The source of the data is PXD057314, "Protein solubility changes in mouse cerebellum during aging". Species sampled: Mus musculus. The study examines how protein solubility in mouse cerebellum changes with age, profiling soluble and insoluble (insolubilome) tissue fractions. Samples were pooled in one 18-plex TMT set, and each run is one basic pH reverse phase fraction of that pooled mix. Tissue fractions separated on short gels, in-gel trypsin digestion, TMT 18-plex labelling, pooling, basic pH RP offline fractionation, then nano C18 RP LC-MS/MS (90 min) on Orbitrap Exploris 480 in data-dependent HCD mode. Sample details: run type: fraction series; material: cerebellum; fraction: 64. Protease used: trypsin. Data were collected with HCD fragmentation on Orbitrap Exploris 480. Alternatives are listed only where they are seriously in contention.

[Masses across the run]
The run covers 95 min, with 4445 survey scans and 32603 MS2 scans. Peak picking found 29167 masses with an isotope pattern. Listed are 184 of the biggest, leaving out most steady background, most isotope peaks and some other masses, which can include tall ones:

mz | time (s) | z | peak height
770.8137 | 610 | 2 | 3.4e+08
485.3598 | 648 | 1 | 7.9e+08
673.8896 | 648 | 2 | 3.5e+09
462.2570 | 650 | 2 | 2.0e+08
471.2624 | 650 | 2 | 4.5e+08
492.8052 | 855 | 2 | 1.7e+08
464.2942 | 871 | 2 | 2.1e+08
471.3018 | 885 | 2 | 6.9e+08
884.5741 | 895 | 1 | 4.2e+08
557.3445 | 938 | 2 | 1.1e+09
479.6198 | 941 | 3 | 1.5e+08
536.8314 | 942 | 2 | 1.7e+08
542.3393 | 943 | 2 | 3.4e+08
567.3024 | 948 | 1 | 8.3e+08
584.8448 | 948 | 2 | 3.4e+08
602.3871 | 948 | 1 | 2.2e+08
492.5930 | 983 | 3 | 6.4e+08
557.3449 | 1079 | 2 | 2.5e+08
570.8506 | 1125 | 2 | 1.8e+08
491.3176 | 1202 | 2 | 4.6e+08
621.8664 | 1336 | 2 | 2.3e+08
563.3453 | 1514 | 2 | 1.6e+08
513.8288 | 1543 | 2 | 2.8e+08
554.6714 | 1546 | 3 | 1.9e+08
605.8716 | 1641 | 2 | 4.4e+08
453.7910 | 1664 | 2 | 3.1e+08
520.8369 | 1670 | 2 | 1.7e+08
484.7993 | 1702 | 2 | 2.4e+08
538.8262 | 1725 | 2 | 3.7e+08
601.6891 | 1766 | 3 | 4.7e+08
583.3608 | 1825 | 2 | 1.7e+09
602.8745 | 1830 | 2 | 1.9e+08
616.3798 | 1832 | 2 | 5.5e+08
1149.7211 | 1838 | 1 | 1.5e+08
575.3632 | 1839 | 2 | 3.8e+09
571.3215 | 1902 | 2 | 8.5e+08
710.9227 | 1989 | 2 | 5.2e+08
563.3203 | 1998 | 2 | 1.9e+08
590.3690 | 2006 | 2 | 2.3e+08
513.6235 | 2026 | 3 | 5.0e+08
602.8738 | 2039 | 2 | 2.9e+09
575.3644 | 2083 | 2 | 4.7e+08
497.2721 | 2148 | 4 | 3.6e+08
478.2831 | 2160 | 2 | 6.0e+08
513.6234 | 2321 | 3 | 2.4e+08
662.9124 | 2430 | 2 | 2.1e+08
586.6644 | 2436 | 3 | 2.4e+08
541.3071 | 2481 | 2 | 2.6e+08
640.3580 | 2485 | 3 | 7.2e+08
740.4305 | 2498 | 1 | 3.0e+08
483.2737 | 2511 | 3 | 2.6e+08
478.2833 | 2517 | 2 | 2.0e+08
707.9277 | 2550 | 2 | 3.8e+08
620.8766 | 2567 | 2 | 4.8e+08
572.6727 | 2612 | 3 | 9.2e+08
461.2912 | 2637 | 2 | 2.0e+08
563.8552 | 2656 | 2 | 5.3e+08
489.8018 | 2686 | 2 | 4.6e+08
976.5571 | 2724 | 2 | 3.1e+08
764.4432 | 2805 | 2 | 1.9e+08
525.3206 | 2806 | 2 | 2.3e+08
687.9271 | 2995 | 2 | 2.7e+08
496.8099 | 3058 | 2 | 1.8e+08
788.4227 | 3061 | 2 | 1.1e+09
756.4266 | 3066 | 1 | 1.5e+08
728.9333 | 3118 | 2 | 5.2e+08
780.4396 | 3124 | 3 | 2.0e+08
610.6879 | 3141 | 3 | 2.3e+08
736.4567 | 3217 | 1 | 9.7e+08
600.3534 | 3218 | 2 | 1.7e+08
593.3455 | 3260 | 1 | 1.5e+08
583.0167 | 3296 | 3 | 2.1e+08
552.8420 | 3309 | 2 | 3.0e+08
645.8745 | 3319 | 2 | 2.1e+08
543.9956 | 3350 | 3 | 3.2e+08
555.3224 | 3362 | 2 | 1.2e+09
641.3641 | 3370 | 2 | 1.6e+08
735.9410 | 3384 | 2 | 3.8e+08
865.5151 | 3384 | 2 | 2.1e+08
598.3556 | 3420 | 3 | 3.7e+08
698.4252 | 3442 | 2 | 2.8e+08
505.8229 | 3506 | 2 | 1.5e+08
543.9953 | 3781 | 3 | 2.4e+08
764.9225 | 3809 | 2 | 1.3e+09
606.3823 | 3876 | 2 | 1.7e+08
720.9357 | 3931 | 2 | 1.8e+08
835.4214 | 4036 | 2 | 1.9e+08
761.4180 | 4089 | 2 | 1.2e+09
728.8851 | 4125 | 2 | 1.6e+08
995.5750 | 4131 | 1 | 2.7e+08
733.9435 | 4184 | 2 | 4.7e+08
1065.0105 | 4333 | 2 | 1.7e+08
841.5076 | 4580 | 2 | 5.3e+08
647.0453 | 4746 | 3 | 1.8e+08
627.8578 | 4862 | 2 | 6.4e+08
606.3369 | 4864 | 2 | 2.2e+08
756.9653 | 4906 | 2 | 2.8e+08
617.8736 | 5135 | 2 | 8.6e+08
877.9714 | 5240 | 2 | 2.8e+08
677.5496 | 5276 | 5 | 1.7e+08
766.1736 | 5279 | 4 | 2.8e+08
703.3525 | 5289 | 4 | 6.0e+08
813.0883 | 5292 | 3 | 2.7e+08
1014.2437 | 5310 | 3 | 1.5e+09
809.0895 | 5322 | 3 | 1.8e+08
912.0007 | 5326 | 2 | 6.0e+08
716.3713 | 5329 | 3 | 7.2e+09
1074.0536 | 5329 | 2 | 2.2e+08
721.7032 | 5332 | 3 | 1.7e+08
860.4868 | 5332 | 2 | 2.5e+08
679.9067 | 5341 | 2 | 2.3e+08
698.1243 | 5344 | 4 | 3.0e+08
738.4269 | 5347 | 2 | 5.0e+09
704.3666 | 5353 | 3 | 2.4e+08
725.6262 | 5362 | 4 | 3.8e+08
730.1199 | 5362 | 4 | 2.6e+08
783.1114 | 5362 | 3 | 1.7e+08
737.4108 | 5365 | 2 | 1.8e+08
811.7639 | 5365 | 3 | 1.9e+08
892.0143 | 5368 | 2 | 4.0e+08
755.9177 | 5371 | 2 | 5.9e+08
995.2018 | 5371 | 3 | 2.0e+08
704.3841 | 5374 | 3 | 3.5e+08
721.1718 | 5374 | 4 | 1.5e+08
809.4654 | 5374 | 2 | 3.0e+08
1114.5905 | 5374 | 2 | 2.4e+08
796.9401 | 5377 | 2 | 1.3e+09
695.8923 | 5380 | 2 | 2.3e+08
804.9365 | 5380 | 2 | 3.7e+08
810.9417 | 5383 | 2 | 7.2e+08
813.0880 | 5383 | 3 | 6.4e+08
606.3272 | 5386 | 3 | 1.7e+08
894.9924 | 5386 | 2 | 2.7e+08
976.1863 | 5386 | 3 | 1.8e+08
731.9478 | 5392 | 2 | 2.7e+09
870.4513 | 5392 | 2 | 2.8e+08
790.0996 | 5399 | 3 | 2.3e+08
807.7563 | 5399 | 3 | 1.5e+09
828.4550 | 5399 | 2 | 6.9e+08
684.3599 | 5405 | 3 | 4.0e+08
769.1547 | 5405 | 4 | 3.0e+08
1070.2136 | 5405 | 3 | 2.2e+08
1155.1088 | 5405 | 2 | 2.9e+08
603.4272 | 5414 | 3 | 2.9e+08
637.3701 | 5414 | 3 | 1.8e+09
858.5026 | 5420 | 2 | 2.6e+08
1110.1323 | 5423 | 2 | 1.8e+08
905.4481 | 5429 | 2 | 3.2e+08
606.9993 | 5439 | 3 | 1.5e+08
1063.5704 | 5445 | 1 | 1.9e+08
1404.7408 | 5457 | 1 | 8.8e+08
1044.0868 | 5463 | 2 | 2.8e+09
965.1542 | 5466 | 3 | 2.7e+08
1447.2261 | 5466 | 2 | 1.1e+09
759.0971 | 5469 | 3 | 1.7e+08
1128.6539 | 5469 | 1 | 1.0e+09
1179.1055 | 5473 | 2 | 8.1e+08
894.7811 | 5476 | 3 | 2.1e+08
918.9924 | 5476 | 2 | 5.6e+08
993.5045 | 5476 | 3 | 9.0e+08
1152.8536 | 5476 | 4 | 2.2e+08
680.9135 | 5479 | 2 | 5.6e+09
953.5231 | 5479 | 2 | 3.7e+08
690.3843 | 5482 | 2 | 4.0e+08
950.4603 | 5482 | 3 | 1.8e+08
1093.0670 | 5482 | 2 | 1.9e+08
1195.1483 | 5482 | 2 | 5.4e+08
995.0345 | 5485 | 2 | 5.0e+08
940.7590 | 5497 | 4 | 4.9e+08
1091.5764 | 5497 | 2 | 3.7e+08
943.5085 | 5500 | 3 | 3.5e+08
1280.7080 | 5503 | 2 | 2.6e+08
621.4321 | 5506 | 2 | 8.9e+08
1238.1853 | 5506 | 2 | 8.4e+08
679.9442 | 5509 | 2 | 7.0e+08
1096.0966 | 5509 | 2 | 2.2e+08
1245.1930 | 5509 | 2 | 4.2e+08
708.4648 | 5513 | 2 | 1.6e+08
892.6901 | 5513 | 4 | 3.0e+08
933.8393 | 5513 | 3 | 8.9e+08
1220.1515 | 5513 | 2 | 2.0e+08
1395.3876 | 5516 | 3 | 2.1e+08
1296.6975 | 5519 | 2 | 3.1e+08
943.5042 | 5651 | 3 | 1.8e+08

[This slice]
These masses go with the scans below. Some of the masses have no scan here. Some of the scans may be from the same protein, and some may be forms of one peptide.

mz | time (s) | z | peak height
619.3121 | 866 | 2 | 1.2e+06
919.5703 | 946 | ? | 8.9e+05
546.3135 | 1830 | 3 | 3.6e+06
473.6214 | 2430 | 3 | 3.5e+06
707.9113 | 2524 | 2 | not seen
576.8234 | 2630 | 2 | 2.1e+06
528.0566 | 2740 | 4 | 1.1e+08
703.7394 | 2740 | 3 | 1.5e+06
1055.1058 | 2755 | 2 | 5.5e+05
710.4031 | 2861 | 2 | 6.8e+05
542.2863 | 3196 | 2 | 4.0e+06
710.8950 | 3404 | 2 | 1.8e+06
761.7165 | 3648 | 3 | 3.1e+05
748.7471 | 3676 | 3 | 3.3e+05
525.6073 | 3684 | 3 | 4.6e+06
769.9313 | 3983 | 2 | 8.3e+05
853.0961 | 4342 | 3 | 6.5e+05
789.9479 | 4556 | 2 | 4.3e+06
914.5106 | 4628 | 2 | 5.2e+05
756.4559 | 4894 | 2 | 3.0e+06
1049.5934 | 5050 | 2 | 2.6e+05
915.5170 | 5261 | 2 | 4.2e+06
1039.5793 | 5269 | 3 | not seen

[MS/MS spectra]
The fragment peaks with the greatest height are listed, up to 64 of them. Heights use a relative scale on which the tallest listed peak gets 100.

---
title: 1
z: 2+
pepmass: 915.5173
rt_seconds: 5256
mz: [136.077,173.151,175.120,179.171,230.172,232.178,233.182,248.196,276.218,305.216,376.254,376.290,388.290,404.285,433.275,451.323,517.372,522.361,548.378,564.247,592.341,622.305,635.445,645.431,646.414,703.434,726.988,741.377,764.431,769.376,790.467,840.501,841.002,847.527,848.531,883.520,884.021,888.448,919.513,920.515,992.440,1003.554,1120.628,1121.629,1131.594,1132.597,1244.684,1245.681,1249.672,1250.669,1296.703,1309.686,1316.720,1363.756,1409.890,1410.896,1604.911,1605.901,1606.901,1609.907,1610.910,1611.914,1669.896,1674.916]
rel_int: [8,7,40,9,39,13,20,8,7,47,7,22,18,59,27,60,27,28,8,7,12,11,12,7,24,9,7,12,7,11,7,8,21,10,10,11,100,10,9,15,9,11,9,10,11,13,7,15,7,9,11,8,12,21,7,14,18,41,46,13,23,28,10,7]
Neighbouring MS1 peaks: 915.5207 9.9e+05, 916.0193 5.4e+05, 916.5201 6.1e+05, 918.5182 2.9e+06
Explained peaks:
451.323  y1
404.285  b1
305.216  intact tag
522.361  y2
517.372  b2
646.414  b3
376.290  a1
1132.597  b8-CH4SO M+1
635.445  y3
883.520  precursor-CH4SO²⁺
1131.594  b8-CH4SO
847.527  y5-CH4SO
848.531  y5-CH4SO M+1
1121.629  y8-CH4SO M+1
919.513  b6
1250.669  y9-CH4SO M+1
703.434  b4
1120.628  y8-CH4SO
1249.672  y9-CH4SO
1244.684  b9-CH4SO
790.467  b5
Candidate peptides:
1. (tmtpro)-VIEGSEM(ox)ELAK(tmtpro) [0.99]

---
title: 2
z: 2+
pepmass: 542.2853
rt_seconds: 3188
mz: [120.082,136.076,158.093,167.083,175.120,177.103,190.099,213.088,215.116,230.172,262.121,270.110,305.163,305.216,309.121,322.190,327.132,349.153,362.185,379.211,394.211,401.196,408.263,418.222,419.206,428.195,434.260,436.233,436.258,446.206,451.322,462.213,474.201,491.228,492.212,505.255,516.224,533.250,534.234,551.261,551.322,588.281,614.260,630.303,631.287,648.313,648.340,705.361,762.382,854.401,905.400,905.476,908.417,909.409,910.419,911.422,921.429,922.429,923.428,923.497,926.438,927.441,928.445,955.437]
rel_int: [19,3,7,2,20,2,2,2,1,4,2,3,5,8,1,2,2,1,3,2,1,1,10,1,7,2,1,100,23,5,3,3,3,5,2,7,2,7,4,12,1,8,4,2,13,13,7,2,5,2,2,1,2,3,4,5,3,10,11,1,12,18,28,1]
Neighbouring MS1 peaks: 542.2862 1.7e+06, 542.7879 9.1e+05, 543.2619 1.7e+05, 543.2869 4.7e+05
Explained peaks:
436.233  y4
436.258  b1
175.120  y1
120.082  immonium F
648.313  y6
631.287  y6-NH3
551.261  y5
408.263  a1
305.216  intact tag
648.340  b3
158.093  y1-NH3
533.250  y5-H2O
419.206  y4-NH3
305.163  y2-NH3
762.382  b5
534.234  y5-NH3
474.201  PDGGF internal
362.185  y3-NH3
270.110  PDG internal
705.361  b4
630.303  y6-H2O
379.211  y3
327.132  PDGG internal
213.088  PD internal
322.190  y2
262.121  GGF internal
418.222  y4-H2O
Candidate peptides:
1. (tmtpro)-MPDGGFR [0.99]

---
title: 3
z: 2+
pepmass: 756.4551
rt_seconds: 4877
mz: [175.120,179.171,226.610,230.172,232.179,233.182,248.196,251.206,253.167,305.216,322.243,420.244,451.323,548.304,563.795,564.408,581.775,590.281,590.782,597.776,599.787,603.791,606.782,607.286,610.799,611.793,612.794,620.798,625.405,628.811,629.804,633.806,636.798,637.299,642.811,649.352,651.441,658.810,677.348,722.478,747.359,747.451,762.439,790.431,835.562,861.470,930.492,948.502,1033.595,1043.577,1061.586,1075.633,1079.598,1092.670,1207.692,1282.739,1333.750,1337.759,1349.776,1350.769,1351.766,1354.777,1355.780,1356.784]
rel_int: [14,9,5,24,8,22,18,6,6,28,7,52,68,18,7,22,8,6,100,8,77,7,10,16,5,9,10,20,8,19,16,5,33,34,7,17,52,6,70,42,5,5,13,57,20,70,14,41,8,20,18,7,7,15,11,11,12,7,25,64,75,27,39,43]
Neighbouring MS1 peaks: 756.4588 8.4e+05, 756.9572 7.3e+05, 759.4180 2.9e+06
Explained peaks:
861.470  b5
677.348  b3
451.323  y1
790.431  b4
651.441  y3
420.244  b1
722.478  y4
948.502  b6
305.216  intact tag
564.408  y2
835.562  y5
1043.577  b7-H2O
548.304  b2
1061.586  b7
649.352  a3
1092.670  y7
930.492  b6-H2O
762.439  a4
1033.595  a7
1075.633  y7-NH3
747.451  precursor-H2O²⁺
Candidate peptides:
1. (tmtpro)-DQELASLK(tmtpro) [0.99]

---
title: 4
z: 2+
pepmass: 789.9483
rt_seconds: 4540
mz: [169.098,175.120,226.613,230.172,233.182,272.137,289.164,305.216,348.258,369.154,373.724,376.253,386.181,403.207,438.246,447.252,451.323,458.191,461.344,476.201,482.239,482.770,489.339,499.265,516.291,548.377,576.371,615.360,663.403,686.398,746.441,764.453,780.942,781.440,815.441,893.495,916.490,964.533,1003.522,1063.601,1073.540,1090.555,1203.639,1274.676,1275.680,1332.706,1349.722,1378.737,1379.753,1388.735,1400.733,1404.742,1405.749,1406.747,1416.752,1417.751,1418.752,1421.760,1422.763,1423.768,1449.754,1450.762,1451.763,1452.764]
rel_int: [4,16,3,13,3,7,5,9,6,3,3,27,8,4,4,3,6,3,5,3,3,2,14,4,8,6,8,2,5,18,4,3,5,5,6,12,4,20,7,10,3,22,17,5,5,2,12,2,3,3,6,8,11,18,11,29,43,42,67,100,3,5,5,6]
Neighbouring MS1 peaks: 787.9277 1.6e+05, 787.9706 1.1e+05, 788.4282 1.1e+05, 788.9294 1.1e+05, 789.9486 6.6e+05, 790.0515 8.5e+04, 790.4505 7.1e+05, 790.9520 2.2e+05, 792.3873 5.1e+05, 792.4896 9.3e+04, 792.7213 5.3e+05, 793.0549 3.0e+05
Explained peaks:
376.253  b1
1090.555  y10
964.533  b7
686.398  y6
1203.639  y11
175.120  y1
489.339  b2
893.495  b6
1063.601  b8
305.216  intact tag
386.181  y3-NH3
516.291  y4
576.371  b3
272.137  y2-NH3
1003.522  y9
548.377  a3
815.441  y7
348.258  a1
781.440  precursor-NH3²⁺
780.942  precursor-H2O²⁺
663.403  b4
289.164  y2
461.344  a2
916.490  y8
403.207  y3
499.265  y4-NH3
746.441  b5-H2O
764.453  b5
615.360  y5
Candidate peptides:
1. (tmtpro)-AISSTEAVLNNR [0.99]

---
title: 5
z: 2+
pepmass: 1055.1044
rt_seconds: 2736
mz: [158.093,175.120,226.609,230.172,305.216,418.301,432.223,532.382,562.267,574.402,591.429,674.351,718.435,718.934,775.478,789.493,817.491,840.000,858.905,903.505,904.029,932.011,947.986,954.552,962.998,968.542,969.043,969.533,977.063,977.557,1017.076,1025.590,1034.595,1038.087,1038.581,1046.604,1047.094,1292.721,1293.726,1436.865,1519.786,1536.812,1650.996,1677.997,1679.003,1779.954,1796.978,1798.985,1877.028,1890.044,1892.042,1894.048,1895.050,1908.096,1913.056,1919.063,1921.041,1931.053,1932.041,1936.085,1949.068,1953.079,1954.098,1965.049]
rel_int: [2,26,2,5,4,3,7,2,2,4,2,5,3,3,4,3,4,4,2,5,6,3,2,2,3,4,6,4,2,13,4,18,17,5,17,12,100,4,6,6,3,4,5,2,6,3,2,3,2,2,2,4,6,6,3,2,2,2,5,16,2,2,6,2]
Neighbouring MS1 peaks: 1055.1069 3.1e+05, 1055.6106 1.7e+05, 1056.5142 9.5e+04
Explained peaks:
175.120  y1
432.223  y3
1293.726  y8 M+1
674.351  y5
1292.721  y8
817.491  b4
574.402  b2
305.216  intact tag
418.301  b1
718.934  b7²⁺ M+1
718.435  b7²⁺
789.493  a4
1677.997  b9
158.093  y1-NH3
Candidate peptides:
1. (tmtpro)-IRNEK(tmtpro)GEIEQER [0.99]

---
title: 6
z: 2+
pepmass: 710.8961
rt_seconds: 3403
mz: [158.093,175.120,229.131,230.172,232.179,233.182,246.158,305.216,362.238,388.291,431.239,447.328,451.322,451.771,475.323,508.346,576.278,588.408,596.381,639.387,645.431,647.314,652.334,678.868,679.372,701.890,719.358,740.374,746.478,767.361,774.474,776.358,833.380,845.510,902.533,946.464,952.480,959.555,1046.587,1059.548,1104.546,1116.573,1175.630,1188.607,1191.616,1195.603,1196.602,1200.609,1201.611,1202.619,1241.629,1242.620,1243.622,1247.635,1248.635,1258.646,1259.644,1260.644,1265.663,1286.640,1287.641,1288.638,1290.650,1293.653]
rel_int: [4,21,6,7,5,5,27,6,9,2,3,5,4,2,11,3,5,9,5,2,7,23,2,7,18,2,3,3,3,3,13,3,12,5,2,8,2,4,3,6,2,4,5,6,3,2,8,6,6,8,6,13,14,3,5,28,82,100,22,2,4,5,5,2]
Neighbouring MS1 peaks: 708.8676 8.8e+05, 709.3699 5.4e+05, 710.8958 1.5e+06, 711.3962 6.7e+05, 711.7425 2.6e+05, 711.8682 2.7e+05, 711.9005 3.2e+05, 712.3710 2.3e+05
Explained peaks:
246.158  y2
647.314  y7
175.120  y1
774.474  b5
833.380  y9
475.323  b2
588.408  b3
362.238  b1
946.464  y10
645.431  b4
1059.548  y11
305.216  intact tag
229.131  y2-NH3
1175.630  b10
447.328  a2
845.510  b6
576.278  y6
158.093  y1-NH3
959.555  b8
746.478  a5
776.358  y8
1046.587  b9
701.890  precursor-H2O²⁺
902.533  b7
Candidate peptides:
1. (tmtpro)-GLLGEAGGSEAR [0.99]

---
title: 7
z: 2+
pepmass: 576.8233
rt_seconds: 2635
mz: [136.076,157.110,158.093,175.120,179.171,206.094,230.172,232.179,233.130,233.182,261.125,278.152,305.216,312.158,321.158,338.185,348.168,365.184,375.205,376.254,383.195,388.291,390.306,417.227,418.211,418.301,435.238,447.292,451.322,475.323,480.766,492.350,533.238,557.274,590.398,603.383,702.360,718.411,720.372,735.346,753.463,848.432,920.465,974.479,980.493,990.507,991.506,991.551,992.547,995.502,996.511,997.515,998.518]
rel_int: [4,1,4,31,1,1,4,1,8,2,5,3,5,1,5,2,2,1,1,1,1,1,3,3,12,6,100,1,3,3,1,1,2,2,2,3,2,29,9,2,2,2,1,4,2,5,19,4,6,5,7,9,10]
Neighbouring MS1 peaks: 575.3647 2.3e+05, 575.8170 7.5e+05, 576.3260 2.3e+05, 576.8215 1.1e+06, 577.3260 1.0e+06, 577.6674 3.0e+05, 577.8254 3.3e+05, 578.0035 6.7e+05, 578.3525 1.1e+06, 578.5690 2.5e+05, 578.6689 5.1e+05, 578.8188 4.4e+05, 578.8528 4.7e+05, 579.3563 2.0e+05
Explained peaks:
435.238  y3
175.120  y1
718.411  b4
418.211  y3-NH3
233.130  PY-CO internal
418.301  b1
321.158  y2-NH3
261.125  PY internal
305.216  intact tag
136.076  immonium Y
158.093  y1-NH3
417.227  y3-H2O
603.383  b3
390.306  a1
475.323  b2
533.238  y4-NH3
735.346  y6
338.185  y2
157.110  y1-H2O
Candidate peptides:
1. (tmtpro)-LGQDPYR [0.99]

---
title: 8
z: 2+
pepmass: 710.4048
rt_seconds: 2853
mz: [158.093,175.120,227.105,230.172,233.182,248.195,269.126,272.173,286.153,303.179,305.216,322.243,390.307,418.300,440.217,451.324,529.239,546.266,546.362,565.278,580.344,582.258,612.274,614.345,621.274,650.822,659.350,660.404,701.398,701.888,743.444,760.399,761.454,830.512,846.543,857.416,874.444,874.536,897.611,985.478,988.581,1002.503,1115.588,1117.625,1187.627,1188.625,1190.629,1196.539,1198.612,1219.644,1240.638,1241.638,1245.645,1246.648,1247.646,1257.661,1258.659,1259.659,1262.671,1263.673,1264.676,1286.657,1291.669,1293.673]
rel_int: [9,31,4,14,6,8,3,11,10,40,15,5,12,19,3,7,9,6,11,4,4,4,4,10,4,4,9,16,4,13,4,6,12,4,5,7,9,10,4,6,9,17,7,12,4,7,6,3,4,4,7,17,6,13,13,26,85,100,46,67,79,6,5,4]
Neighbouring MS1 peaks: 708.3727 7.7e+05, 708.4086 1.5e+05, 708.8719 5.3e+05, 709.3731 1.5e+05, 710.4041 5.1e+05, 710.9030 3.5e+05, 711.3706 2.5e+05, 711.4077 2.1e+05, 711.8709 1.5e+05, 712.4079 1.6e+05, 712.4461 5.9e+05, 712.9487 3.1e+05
Explained peaks:
303.179  y2
175.120  y1
418.300  b1
1002.503  y8
660.404  b3
305.216  intact tag
701.888  precursor-NH3²⁺
390.307  a1
1117.625  b7
761.454  b4
546.362  b2
286.153  y2-NH3
874.536  b5
158.093  y1-NH3
874.444  y7
988.581  b6
659.350  y5
529.239  y4-NH3
857.416  y7-NH3
985.478  y8-NH3
546.266  y4
760.399  y6
846.543  a5
701.398  precursor-H2O²⁺
743.444  b4-H2O
Candidate peptides:
1. (tmtpro)-LQNTLNEQR [0.99]

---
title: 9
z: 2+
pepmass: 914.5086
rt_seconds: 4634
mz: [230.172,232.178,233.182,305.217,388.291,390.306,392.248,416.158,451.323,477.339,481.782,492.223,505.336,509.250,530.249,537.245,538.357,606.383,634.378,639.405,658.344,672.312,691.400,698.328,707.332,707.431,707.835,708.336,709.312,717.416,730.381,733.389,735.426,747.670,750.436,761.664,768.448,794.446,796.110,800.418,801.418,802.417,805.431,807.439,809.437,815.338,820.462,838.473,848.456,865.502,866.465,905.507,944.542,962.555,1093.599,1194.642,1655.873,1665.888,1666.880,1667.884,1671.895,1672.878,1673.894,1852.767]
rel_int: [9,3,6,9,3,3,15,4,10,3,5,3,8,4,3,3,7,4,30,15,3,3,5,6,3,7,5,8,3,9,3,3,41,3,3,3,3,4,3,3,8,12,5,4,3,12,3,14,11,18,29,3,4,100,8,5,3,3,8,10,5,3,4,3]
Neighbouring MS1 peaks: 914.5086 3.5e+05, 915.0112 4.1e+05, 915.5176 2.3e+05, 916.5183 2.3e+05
Explained peaks:
962.555  y6
735.426  b4
634.378  b3
866.465  b5
865.502  y5
392.248  b1
639.405  y3
838.473  a5
848.456  b5-H2O
451.323  y1
717.416  b4-H2O
305.217  intact tag
505.336  b2
1093.599  y7
707.431  a4
538.357  y2
1194.642  y8
481.782  y6²⁺
606.383  a3
944.542  y6-H2O
477.339  a2
750.436  y4-H2O
768.448  y4
905.507  precursor-H2O²⁺
Candidate peptides:
1. (tmtpro)-SLETMPPETSK(tmtpro) [0.99]

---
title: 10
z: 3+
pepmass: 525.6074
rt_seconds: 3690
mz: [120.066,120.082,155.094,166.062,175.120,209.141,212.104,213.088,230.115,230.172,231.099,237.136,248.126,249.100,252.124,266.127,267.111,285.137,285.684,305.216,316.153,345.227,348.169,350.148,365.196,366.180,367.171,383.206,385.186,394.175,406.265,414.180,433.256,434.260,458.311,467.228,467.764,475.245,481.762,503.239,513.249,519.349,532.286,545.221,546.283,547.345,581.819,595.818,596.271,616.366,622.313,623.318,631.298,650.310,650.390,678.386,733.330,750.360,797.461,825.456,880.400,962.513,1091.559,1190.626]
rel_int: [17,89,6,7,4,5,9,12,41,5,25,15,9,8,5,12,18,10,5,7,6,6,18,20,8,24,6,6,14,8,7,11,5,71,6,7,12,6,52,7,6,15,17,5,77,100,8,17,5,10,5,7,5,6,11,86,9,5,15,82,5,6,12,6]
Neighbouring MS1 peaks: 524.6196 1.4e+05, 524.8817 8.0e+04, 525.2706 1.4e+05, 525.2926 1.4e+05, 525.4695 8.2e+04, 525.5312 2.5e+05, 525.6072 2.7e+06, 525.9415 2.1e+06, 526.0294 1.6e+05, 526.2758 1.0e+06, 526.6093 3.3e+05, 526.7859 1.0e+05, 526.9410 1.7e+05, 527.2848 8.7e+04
Explained peaks:
547.345  b2
120.082  immonium F
678.386  b3
825.456  b4
546.283  b6²⁺
434.260  b1
481.762  b5²⁺
230.115  y2-H2O
231.099  y2-NH3
366.180  HEV internal
267.111  HE internal
348.169  HEV-H2O internal
120.066  y1
595.818  b7²⁺
797.461  a4
519.349  a2
237.136  VH internal
385.186  y3
266.127  HQ internal
1091.559  b6
650.390  a3
414.180  FHE internal
285.137  FH internal
733.330  y6-NH3
248.126  y2
365.196  VHQ internal
249.100  HE-H2O internal
503.239  HEVH internal
467.228  y4-NH3
406.265  a1
305.216  intact tag
962.513  b5
1190.626  b7
367.171  y3-H2O
513.249  FHEV internal
209.141  VH-CO internal
750.360  y6
545.221  MFHE internal
596.271  y5-NH3
880.400  y7-NH3
Candidate peptides:
1. (tmtpro)-ELMFHEVHQT [0.99]

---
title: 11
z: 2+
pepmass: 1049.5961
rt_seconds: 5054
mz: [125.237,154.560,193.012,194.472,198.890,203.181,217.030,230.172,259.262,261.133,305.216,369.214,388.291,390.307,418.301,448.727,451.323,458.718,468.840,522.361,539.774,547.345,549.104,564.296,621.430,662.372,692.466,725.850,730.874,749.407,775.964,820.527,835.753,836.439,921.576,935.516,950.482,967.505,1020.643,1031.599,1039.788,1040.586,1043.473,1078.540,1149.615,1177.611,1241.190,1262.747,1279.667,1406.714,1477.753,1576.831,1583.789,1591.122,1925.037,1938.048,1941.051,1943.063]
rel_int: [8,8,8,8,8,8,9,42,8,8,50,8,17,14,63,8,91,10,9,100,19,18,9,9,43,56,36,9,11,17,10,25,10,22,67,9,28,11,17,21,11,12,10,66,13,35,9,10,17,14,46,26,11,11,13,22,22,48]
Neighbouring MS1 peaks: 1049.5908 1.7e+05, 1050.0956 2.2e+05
Explained peaks:
522.361  y2
451.323  y1
921.576  y6
1078.540  b7
418.301  b1
662.372  b3
305.216  intact tag
1477.753  b11
621.430  y3
692.466  y4
1177.611  b8
950.482  b6
1576.831  b12
820.527  y5
836.439  b5
547.345  b2
1020.643  y7
749.407  b4
1406.714  b10
390.307  a1
1149.615  a8
1040.586  precursor-H2O²⁺
1262.747  y9
Candidate peptides:
1. (tmtpro)-LEDSSNQVTQAVAK(tmtpro) [0.99]

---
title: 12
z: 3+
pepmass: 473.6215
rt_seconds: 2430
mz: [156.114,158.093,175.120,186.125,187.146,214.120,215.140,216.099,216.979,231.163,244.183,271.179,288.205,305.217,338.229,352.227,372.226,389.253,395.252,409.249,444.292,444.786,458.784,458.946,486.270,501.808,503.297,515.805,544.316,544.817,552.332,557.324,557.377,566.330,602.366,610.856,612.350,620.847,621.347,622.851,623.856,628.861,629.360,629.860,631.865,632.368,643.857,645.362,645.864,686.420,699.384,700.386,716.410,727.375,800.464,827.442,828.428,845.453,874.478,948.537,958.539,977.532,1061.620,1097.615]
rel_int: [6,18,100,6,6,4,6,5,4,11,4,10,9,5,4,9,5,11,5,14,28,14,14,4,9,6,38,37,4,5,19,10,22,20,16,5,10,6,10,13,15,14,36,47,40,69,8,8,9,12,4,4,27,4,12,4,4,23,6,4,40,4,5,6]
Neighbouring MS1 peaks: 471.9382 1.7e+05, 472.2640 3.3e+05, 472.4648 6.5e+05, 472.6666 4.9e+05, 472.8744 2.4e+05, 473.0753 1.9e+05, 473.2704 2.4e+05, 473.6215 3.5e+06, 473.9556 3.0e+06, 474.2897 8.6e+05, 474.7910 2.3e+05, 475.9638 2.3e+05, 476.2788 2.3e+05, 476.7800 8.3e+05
Explained peaks:
175.120  y1
958.539  y8
503.297  y4
515.805  b6²⁺
716.410  y6
845.453  y7
557.377  b2-NH3
566.330  b7²⁺
158.093  y1-NH3
602.366  y5
409.249  b4²⁺
458.784  b5²⁺
686.420  b3-NH3
800.464  b4-NH3
231.163  b1²⁺
389.253  y3
271.179  y2-NH3
557.324  b7-H2O²⁺
486.270  y4-NH3
352.227  b3²⁺
288.205  y2
187.146  TL-CO internal
186.125  y3-H2O²⁺
215.140  TL internal
216.099  NT internal
305.217  intact tag
372.226  y3-NH3
828.428  y7-NH3
827.442  y7-H2O
214.120  NV internal
699.384  y6-NH3
Candidate peptides:
1. (tmtpro)-RLENVNTLR [0.99]

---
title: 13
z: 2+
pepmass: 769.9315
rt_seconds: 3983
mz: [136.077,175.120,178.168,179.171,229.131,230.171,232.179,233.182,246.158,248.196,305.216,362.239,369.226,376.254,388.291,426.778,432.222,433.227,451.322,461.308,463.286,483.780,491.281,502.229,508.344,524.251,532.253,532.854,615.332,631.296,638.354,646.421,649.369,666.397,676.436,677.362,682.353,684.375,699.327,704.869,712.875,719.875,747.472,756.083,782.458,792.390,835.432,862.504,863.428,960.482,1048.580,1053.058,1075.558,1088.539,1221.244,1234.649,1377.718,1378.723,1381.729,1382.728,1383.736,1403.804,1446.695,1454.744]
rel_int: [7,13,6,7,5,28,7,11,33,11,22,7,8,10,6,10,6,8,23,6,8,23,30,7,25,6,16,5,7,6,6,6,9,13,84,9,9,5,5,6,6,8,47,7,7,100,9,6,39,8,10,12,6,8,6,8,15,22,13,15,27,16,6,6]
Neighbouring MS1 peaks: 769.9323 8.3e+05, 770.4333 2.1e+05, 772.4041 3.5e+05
Explained peaks:
792.390  b4
676.436  y4
747.472  y5
863.428  b5
491.281  b2
508.344  y2
451.322  y1
305.216  intact tag
1048.580  y7
677.362  b3
649.369  a3
835.432  a5
463.286  a2
1088.539  b8
960.482  b6
362.239  b1
862.504  y6
Candidate peptides:
1. (tmtpro)-GEWDAPAGK(tmtpro) [0.99]

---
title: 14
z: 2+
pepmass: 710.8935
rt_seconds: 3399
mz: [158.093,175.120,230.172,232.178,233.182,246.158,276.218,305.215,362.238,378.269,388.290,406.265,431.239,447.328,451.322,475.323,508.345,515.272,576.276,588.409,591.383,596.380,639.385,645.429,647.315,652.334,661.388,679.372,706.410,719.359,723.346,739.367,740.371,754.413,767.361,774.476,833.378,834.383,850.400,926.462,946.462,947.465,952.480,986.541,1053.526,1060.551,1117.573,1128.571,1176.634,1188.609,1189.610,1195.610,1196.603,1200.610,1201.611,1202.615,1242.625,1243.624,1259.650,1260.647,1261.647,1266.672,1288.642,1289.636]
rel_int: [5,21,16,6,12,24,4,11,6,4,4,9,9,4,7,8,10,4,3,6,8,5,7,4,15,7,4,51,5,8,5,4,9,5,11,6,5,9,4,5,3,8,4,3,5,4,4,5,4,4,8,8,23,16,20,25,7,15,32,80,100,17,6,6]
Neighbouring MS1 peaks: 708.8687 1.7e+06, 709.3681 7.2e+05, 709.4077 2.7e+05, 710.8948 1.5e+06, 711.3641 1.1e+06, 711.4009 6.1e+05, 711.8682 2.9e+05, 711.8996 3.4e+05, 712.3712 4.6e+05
Same precursor as scan 6 and at about the same time. Recurring here: that scan's b4, b5, y1, y2, y6, y7, y9 and y10.
Explained peaks:
246.158  y2
175.120  y1
647.315  y7
305.215  intact tag
475.323  b2
588.409  b3
774.476  b5
362.238  b1
833.378  y9
158.093  y1-NH3
645.429  b4
447.328  a2
946.462  y10
576.276  y6
Candidate peptides:
1. (tmtpro)-GLLGEAGGSEAR [0.90]

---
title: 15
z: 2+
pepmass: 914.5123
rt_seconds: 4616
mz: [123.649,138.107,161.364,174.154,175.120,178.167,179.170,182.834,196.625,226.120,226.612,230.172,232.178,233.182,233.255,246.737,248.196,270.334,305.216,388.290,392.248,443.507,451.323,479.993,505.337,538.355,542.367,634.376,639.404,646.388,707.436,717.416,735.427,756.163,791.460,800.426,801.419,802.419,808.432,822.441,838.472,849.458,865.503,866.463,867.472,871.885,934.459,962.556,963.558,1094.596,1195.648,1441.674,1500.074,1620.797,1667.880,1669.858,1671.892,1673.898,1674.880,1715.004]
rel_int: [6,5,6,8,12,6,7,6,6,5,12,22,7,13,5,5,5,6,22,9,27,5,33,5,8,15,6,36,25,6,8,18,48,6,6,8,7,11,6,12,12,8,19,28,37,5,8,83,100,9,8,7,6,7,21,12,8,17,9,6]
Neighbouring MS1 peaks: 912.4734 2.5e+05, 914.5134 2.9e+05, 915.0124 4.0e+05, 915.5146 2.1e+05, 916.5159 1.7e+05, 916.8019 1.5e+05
The same precursor as scan 9 and at about the same time. Shared peaks include scan 9's b3, b4, b5, y1, y2, y3, y5 and y6.
Explained peaks:
963.558  y6 M+1
962.556  y6
735.427  b4
634.376  b3
451.323  y1
866.463  b5
392.248  b1
639.404  y3
305.216  intact tag
865.503  y5
717.416  b4-H2O
538.355  y2
838.472  a5
505.337  b2
707.436  a4
Candidate peptides:
1. (tmtpro)-SLETMPPETSK(tmtpro) [0.99]

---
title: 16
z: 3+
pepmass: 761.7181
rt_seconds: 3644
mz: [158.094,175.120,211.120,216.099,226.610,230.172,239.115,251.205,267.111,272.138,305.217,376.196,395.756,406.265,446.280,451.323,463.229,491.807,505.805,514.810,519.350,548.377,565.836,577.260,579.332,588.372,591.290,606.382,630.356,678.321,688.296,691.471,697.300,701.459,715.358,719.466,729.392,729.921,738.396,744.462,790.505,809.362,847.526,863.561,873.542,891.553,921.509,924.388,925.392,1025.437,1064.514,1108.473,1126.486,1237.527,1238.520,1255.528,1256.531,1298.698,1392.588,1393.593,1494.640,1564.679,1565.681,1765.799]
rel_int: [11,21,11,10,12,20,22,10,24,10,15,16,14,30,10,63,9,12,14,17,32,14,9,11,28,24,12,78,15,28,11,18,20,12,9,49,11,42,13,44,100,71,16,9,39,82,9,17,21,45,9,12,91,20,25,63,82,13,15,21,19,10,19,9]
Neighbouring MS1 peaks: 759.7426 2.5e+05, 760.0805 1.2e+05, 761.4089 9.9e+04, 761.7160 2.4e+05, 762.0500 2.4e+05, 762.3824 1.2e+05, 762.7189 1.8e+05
Explained peaks:
790.505  b5
1126.486  y11
891.553  b6
1256.531  y12 M+1
606.382  b3
809.362  y8
1255.528  y12
719.466  b4
1025.437  y10
873.542  b6-H2O
519.350  b2
406.265  b1
579.332  b8²⁺
678.321  y7
1238.520  y12-H2O M+1
267.111  HE internal
588.372  b3-H2O
239.115  TH internal
175.120  y1
1393.593  y13 M+1
1237.527  y12-H2O
1565.681  y15 M+1
691.471  a4
924.388  y9
514.810  b7²⁺
376.196  y4
305.217  intact tag
1392.588  y13
505.805  b7-H2O²⁺
1108.473  y11-H2O
591.290  y6
701.459  b4-H2O
158.094  y1-NH3
211.120  TH-CO internal
1564.679  y15
272.138  y3-NH3
216.099  SQ internal
863.561  a6
463.229  y5
Candidate peptides:
1. (tmtpro)-TISLATHETTDMSQSSGGR [0.99]

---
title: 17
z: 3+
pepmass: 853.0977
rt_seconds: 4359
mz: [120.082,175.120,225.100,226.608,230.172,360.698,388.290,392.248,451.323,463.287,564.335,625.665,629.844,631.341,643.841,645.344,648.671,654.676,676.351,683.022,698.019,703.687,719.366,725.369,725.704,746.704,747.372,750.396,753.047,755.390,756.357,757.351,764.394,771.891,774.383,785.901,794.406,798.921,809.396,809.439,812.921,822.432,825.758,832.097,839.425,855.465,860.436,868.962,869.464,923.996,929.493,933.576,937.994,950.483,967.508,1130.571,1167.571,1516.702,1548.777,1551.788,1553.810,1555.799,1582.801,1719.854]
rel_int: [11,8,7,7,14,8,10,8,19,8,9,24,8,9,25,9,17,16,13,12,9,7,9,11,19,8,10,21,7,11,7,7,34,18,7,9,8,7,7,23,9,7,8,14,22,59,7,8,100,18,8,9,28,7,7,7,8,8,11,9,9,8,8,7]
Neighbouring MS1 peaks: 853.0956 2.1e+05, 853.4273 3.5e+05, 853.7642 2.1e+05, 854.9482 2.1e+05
Explained peaks:
869.464  b15²⁺
764.394  b13²⁺
937.994  b16²⁺
643.841  b10²⁺
809.439  b6
120.082  immonium F
755.390  b13-H2O²⁺
812.921  b14²⁺
564.335  b3
392.248  b1
463.287  b2
756.357  y7-CH4SO
1130.571  b9
Candidate peptides:
1. (tmtpro)-SATSSAFSSRPGSPLHSM(ox)ETSL [0.90]

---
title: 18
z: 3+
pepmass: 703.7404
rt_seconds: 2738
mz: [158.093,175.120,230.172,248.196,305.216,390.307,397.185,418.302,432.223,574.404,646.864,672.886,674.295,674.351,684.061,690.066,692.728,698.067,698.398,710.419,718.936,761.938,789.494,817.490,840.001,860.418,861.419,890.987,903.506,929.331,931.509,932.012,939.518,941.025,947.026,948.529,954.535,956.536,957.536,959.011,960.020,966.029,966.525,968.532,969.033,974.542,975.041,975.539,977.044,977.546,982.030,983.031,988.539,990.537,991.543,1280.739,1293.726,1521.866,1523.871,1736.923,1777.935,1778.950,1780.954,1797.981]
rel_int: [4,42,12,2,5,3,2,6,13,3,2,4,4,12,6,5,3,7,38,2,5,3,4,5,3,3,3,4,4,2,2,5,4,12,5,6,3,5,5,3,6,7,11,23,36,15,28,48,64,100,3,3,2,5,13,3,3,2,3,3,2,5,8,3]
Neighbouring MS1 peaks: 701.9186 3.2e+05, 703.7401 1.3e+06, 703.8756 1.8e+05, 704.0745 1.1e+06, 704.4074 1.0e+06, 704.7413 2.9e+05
Same neutral mass as scan 5, in a different charge state and at about the same time. The peaks in common include scan 5's b1, b2, b4, y1, y3 and y5.
Explained peaks:
175.120  y1
432.223  y3
674.351  y5
698.067  precursor-NH3³⁺
418.302  b1
817.490  b4
305.216  intact tag
158.093  y1-NH3
789.494  a4
861.419  y7 M+1
860.418  y7
574.404  b2
390.307  a1
646.864  y8²⁺
Candidate peptides:
1. (tmtpro)-IRNEK(tmtpro)GEIEQER [0.99]

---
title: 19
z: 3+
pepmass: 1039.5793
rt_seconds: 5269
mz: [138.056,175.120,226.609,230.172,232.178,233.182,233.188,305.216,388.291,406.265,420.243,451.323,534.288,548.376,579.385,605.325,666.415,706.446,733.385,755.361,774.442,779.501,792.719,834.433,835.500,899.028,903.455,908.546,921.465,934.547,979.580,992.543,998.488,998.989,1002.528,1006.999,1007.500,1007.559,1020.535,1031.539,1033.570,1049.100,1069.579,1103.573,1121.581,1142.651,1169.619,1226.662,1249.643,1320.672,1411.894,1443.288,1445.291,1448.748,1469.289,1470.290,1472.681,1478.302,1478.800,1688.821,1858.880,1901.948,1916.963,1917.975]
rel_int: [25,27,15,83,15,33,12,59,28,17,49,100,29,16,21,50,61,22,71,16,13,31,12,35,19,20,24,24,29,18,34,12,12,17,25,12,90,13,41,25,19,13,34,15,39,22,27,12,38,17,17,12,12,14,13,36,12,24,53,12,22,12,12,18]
Explained peaks:
451.323  y1
733.385  b4
666.415  y3
305.216  intact tag
605.325  b3
420.243  b1
1020.535  b7
1121.581  b8
1249.643  b9
834.433  b5
1069.579  b14²⁺
979.580  y6
779.501  y4
921.465  b6
534.288  b2
1169.619  b16²⁺
1002.528  b7-H2O
903.455  b6-H2O
908.546  y5
706.446  y7²⁺
579.385  y2
899.028  y10²⁺
1033.570  precursor-H2O³⁺
934.547  y11²⁺
1411.894  y7
1320.672  b10
1103.573  b8-H2O
1448.748  b11
1049.100  y13²⁺
992.543  a7
1688.821  b13-NH3
Candidate peptides:
1. (tmtpro)-DNAQTSVTQAQQEK(tmtpro)AELSQK(tmtpro) [0.99]

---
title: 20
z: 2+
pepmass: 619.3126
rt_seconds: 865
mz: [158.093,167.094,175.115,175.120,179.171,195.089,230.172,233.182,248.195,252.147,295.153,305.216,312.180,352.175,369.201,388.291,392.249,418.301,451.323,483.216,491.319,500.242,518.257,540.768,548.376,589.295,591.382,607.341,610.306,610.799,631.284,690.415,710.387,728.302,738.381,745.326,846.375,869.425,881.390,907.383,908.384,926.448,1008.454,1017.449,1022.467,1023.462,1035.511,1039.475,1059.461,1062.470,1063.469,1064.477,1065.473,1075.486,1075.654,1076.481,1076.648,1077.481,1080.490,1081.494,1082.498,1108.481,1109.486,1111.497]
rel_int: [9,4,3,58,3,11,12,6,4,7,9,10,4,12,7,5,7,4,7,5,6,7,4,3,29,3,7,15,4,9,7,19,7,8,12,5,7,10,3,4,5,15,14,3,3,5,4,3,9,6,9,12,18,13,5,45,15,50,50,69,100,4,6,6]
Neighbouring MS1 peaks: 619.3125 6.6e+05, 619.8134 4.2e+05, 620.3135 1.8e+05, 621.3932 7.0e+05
Explained peaks:
175.120  y1
926.448  b6
607.341  b3
738.381  b4
352.175  y3-NH3
305.216  intact tag
869.425  b5
295.153  y2-NH3
158.093  y1-NH3
610.799  precursor-NH3²⁺
728.302  y6-NH3
369.201  y3
392.249  b1
846.375  y7
631.284  y5
500.242  y4
710.387  a4
745.326  y6
483.216  y4-NH3
610.306  precursor-H2O²⁺
312.180  y2
Candidate peptides:
1. (tmtpro)-STNMMGHR [0.99]

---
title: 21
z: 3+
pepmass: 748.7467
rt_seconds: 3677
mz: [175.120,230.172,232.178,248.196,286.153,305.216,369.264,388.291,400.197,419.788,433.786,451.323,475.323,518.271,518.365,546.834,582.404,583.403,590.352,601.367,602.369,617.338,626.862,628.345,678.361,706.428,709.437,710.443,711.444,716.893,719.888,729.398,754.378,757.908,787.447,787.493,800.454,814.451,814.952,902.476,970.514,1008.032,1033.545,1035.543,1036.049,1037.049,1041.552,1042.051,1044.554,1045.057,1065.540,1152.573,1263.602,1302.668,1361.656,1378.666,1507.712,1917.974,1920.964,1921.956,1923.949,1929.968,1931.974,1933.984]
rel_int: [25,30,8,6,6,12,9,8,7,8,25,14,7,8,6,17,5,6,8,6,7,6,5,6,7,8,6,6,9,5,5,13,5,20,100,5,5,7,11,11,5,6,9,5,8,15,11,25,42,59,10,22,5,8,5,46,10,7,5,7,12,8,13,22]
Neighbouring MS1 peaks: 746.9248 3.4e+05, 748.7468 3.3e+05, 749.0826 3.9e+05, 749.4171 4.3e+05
Explained peaks:
787.447  y7
1378.666  y12
175.120  y1
433.786  b2²⁺
1152.573  y10
757.908  b8²⁺
546.834  b4²⁺
729.398  b7²⁺
305.216  intact tag
814.952  b9²⁺ M+1
902.476  y8
1065.540  y9
1507.712  y13
369.264  b1²⁺
518.271  y4
590.352  b5²⁺
814.451  b9²⁺
400.197  y3-NH3
617.338  y5
286.153  y2-NH3
1263.602  y11-H2O
Candidate peptides:
1. (tmtpro)-K(tmtpro)EPESYDGIVTNQR [0.99]

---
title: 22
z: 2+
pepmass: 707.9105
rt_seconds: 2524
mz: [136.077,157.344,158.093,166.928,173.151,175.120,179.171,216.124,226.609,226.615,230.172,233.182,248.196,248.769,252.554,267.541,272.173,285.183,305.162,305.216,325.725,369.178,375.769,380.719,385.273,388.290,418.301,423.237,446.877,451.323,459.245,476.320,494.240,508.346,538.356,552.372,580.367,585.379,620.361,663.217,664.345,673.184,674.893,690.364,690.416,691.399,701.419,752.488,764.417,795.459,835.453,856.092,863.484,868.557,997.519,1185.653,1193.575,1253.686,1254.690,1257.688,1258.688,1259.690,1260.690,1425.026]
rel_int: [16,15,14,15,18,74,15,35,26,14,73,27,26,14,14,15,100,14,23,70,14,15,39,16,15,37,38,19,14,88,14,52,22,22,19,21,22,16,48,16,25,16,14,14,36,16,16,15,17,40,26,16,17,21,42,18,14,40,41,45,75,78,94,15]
Explained peaks:
451.323  y1
305.216  intact tag
620.361  b3
997.519  y6
795.459  y4
418.301  b1
690.416  y3-H2O
835.453  b5
580.367  y2
691.399  y3-NH3
Candidate peptides:
1. (tmtpro)-LSDSQEK(tmtpro) [0.75]
2. other [0.25]

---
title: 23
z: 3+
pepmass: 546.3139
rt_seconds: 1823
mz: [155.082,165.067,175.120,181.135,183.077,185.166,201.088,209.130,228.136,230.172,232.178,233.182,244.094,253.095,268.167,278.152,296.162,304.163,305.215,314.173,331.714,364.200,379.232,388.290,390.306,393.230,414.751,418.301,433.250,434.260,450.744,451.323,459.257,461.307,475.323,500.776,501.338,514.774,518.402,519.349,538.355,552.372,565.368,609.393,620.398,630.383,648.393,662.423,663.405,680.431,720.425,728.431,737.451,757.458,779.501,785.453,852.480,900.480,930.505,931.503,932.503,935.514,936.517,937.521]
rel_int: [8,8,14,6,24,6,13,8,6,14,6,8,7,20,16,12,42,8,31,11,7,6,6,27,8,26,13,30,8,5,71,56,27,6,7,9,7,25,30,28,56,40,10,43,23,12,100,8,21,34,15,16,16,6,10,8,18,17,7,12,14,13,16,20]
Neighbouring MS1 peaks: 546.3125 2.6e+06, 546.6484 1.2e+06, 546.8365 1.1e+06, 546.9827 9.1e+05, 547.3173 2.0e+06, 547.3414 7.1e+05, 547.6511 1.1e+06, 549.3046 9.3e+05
Explained peaks:
648.393  b3
450.744  b5²⁺
538.355  y2
451.323  y1
609.393  y3
305.215  intact tag
418.301  b1
519.349  b2
393.230  b4²⁺
514.774  b6²⁺
620.398  a3
253.095  HD internal
852.480  y5
900.480  b5
737.451  y4
720.425  y4-NH3
630.383  b3-H2O
390.306  a1
785.453  b4
501.338  b2-H2O
244.094  DQ internal
757.458  a4
Candidate peptides:
1. (tmtpro)-LTEHDQASK(tmtpro) [0.99]

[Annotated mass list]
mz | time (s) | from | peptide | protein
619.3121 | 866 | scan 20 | (tmtpro)-STNMMGHR | Sec62
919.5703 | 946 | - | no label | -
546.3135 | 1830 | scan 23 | (tmtpro)-LTEHDQASK(tmtpro) | Numa1
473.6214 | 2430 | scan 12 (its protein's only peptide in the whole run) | (tmtpro)-RLENVNTLR | Nub1 (rests on one peptide)
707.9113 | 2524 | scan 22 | (tmtpro)-LSDSQEK(tmtpro) (uncertain) | Utrn, if the peptide is right
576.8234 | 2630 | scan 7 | (tmtpro)-LGQDPYR | Son
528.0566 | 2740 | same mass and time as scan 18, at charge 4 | (tmtpro)-IRNEK(tmtpro)GEIEQER | Atp2b3 (or a close relative)
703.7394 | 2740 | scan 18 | (tmtpro)-IRNEK(tmtpro)GEIEQER | Atp2b3 (or a close relative)
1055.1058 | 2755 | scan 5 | (tmtpro)-IRNEK(tmtpro)GEIEQER | Atp2b3 (or a close relative)
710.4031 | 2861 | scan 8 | (tmtpro)-LQNTLNEQR | Numa1
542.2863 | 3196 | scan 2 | (tmtpro)-MPDGGFR | Atp2b3
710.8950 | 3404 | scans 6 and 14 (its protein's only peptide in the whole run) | (tmtpro)-GLLGEAGGSEAR | N4bp3 (rests on one peptide)
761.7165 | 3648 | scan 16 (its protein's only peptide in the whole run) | (tmtpro)-TISLATHETTDMSQSSGGR | Gpr22 (rests on one peptide)
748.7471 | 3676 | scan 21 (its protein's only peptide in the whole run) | (tmtpro)-K(tmtpro)EPESYDGIVTNQR | Lacc1 (rests on one peptide)
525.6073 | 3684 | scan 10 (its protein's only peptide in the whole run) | (tmtpro)-ELMFHEVHQT | Coq10a (rests on one peptide)
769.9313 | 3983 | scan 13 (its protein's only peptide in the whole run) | (tmtpro)-GEWDAPAGK(tmtpro) | Tnk2 (rests on one peptide)
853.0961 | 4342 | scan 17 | (tmtpro)-SATSSAFSSRPGSPLHSM(ox)ETSL | Atp2b3
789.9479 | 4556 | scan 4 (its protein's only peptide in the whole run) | (tmtpro)-AISSTEAVLNNR | Rbm26 (or a close relative) (rests on one peptide)
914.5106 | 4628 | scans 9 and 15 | (tmtpro)-SLETMPPETSK(tmtpro) | Son
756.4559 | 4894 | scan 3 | (tmtpro)-DQELASLK(tmtpro) | Numa1
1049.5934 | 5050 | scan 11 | (tmtpro)-LEDSSNQVTQAVAK(tmtpro) | Utrn
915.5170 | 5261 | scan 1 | (tmtpro)-VIEGSEM(ox)ELAK(tmtpro) | Numa1
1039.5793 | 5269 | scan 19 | (tmtpro)-DNAQTSVTQAQQEK(tmtpro)AELSQK(tmtpro) | Numa1

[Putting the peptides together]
- Scans 1, 3, 8, 19 and 23: 5 peptides of Nuclear mitotic apparatus protein 1 (Numa1, E9Q7G0). These scans cover residues 87-97, 512-519, 626-645, 1021-1029 and 1540-1548 of its 2094 residues.
- Scans 2, 5, 17 and 18: 3 peptides of Calcium-transporting ATPase (Atp2b3, Q0VF55). These scans cover residues 589-595, 740-751 and 1199-1220 of its 1220 residues. 1 of the peptides could also come from a close relative.
- Scans 7, 9 and 15: 2 peptides of Protein SON (Son, Q9QX47). These scans cover residues 274-284 and 939-945 of its 2444 residues.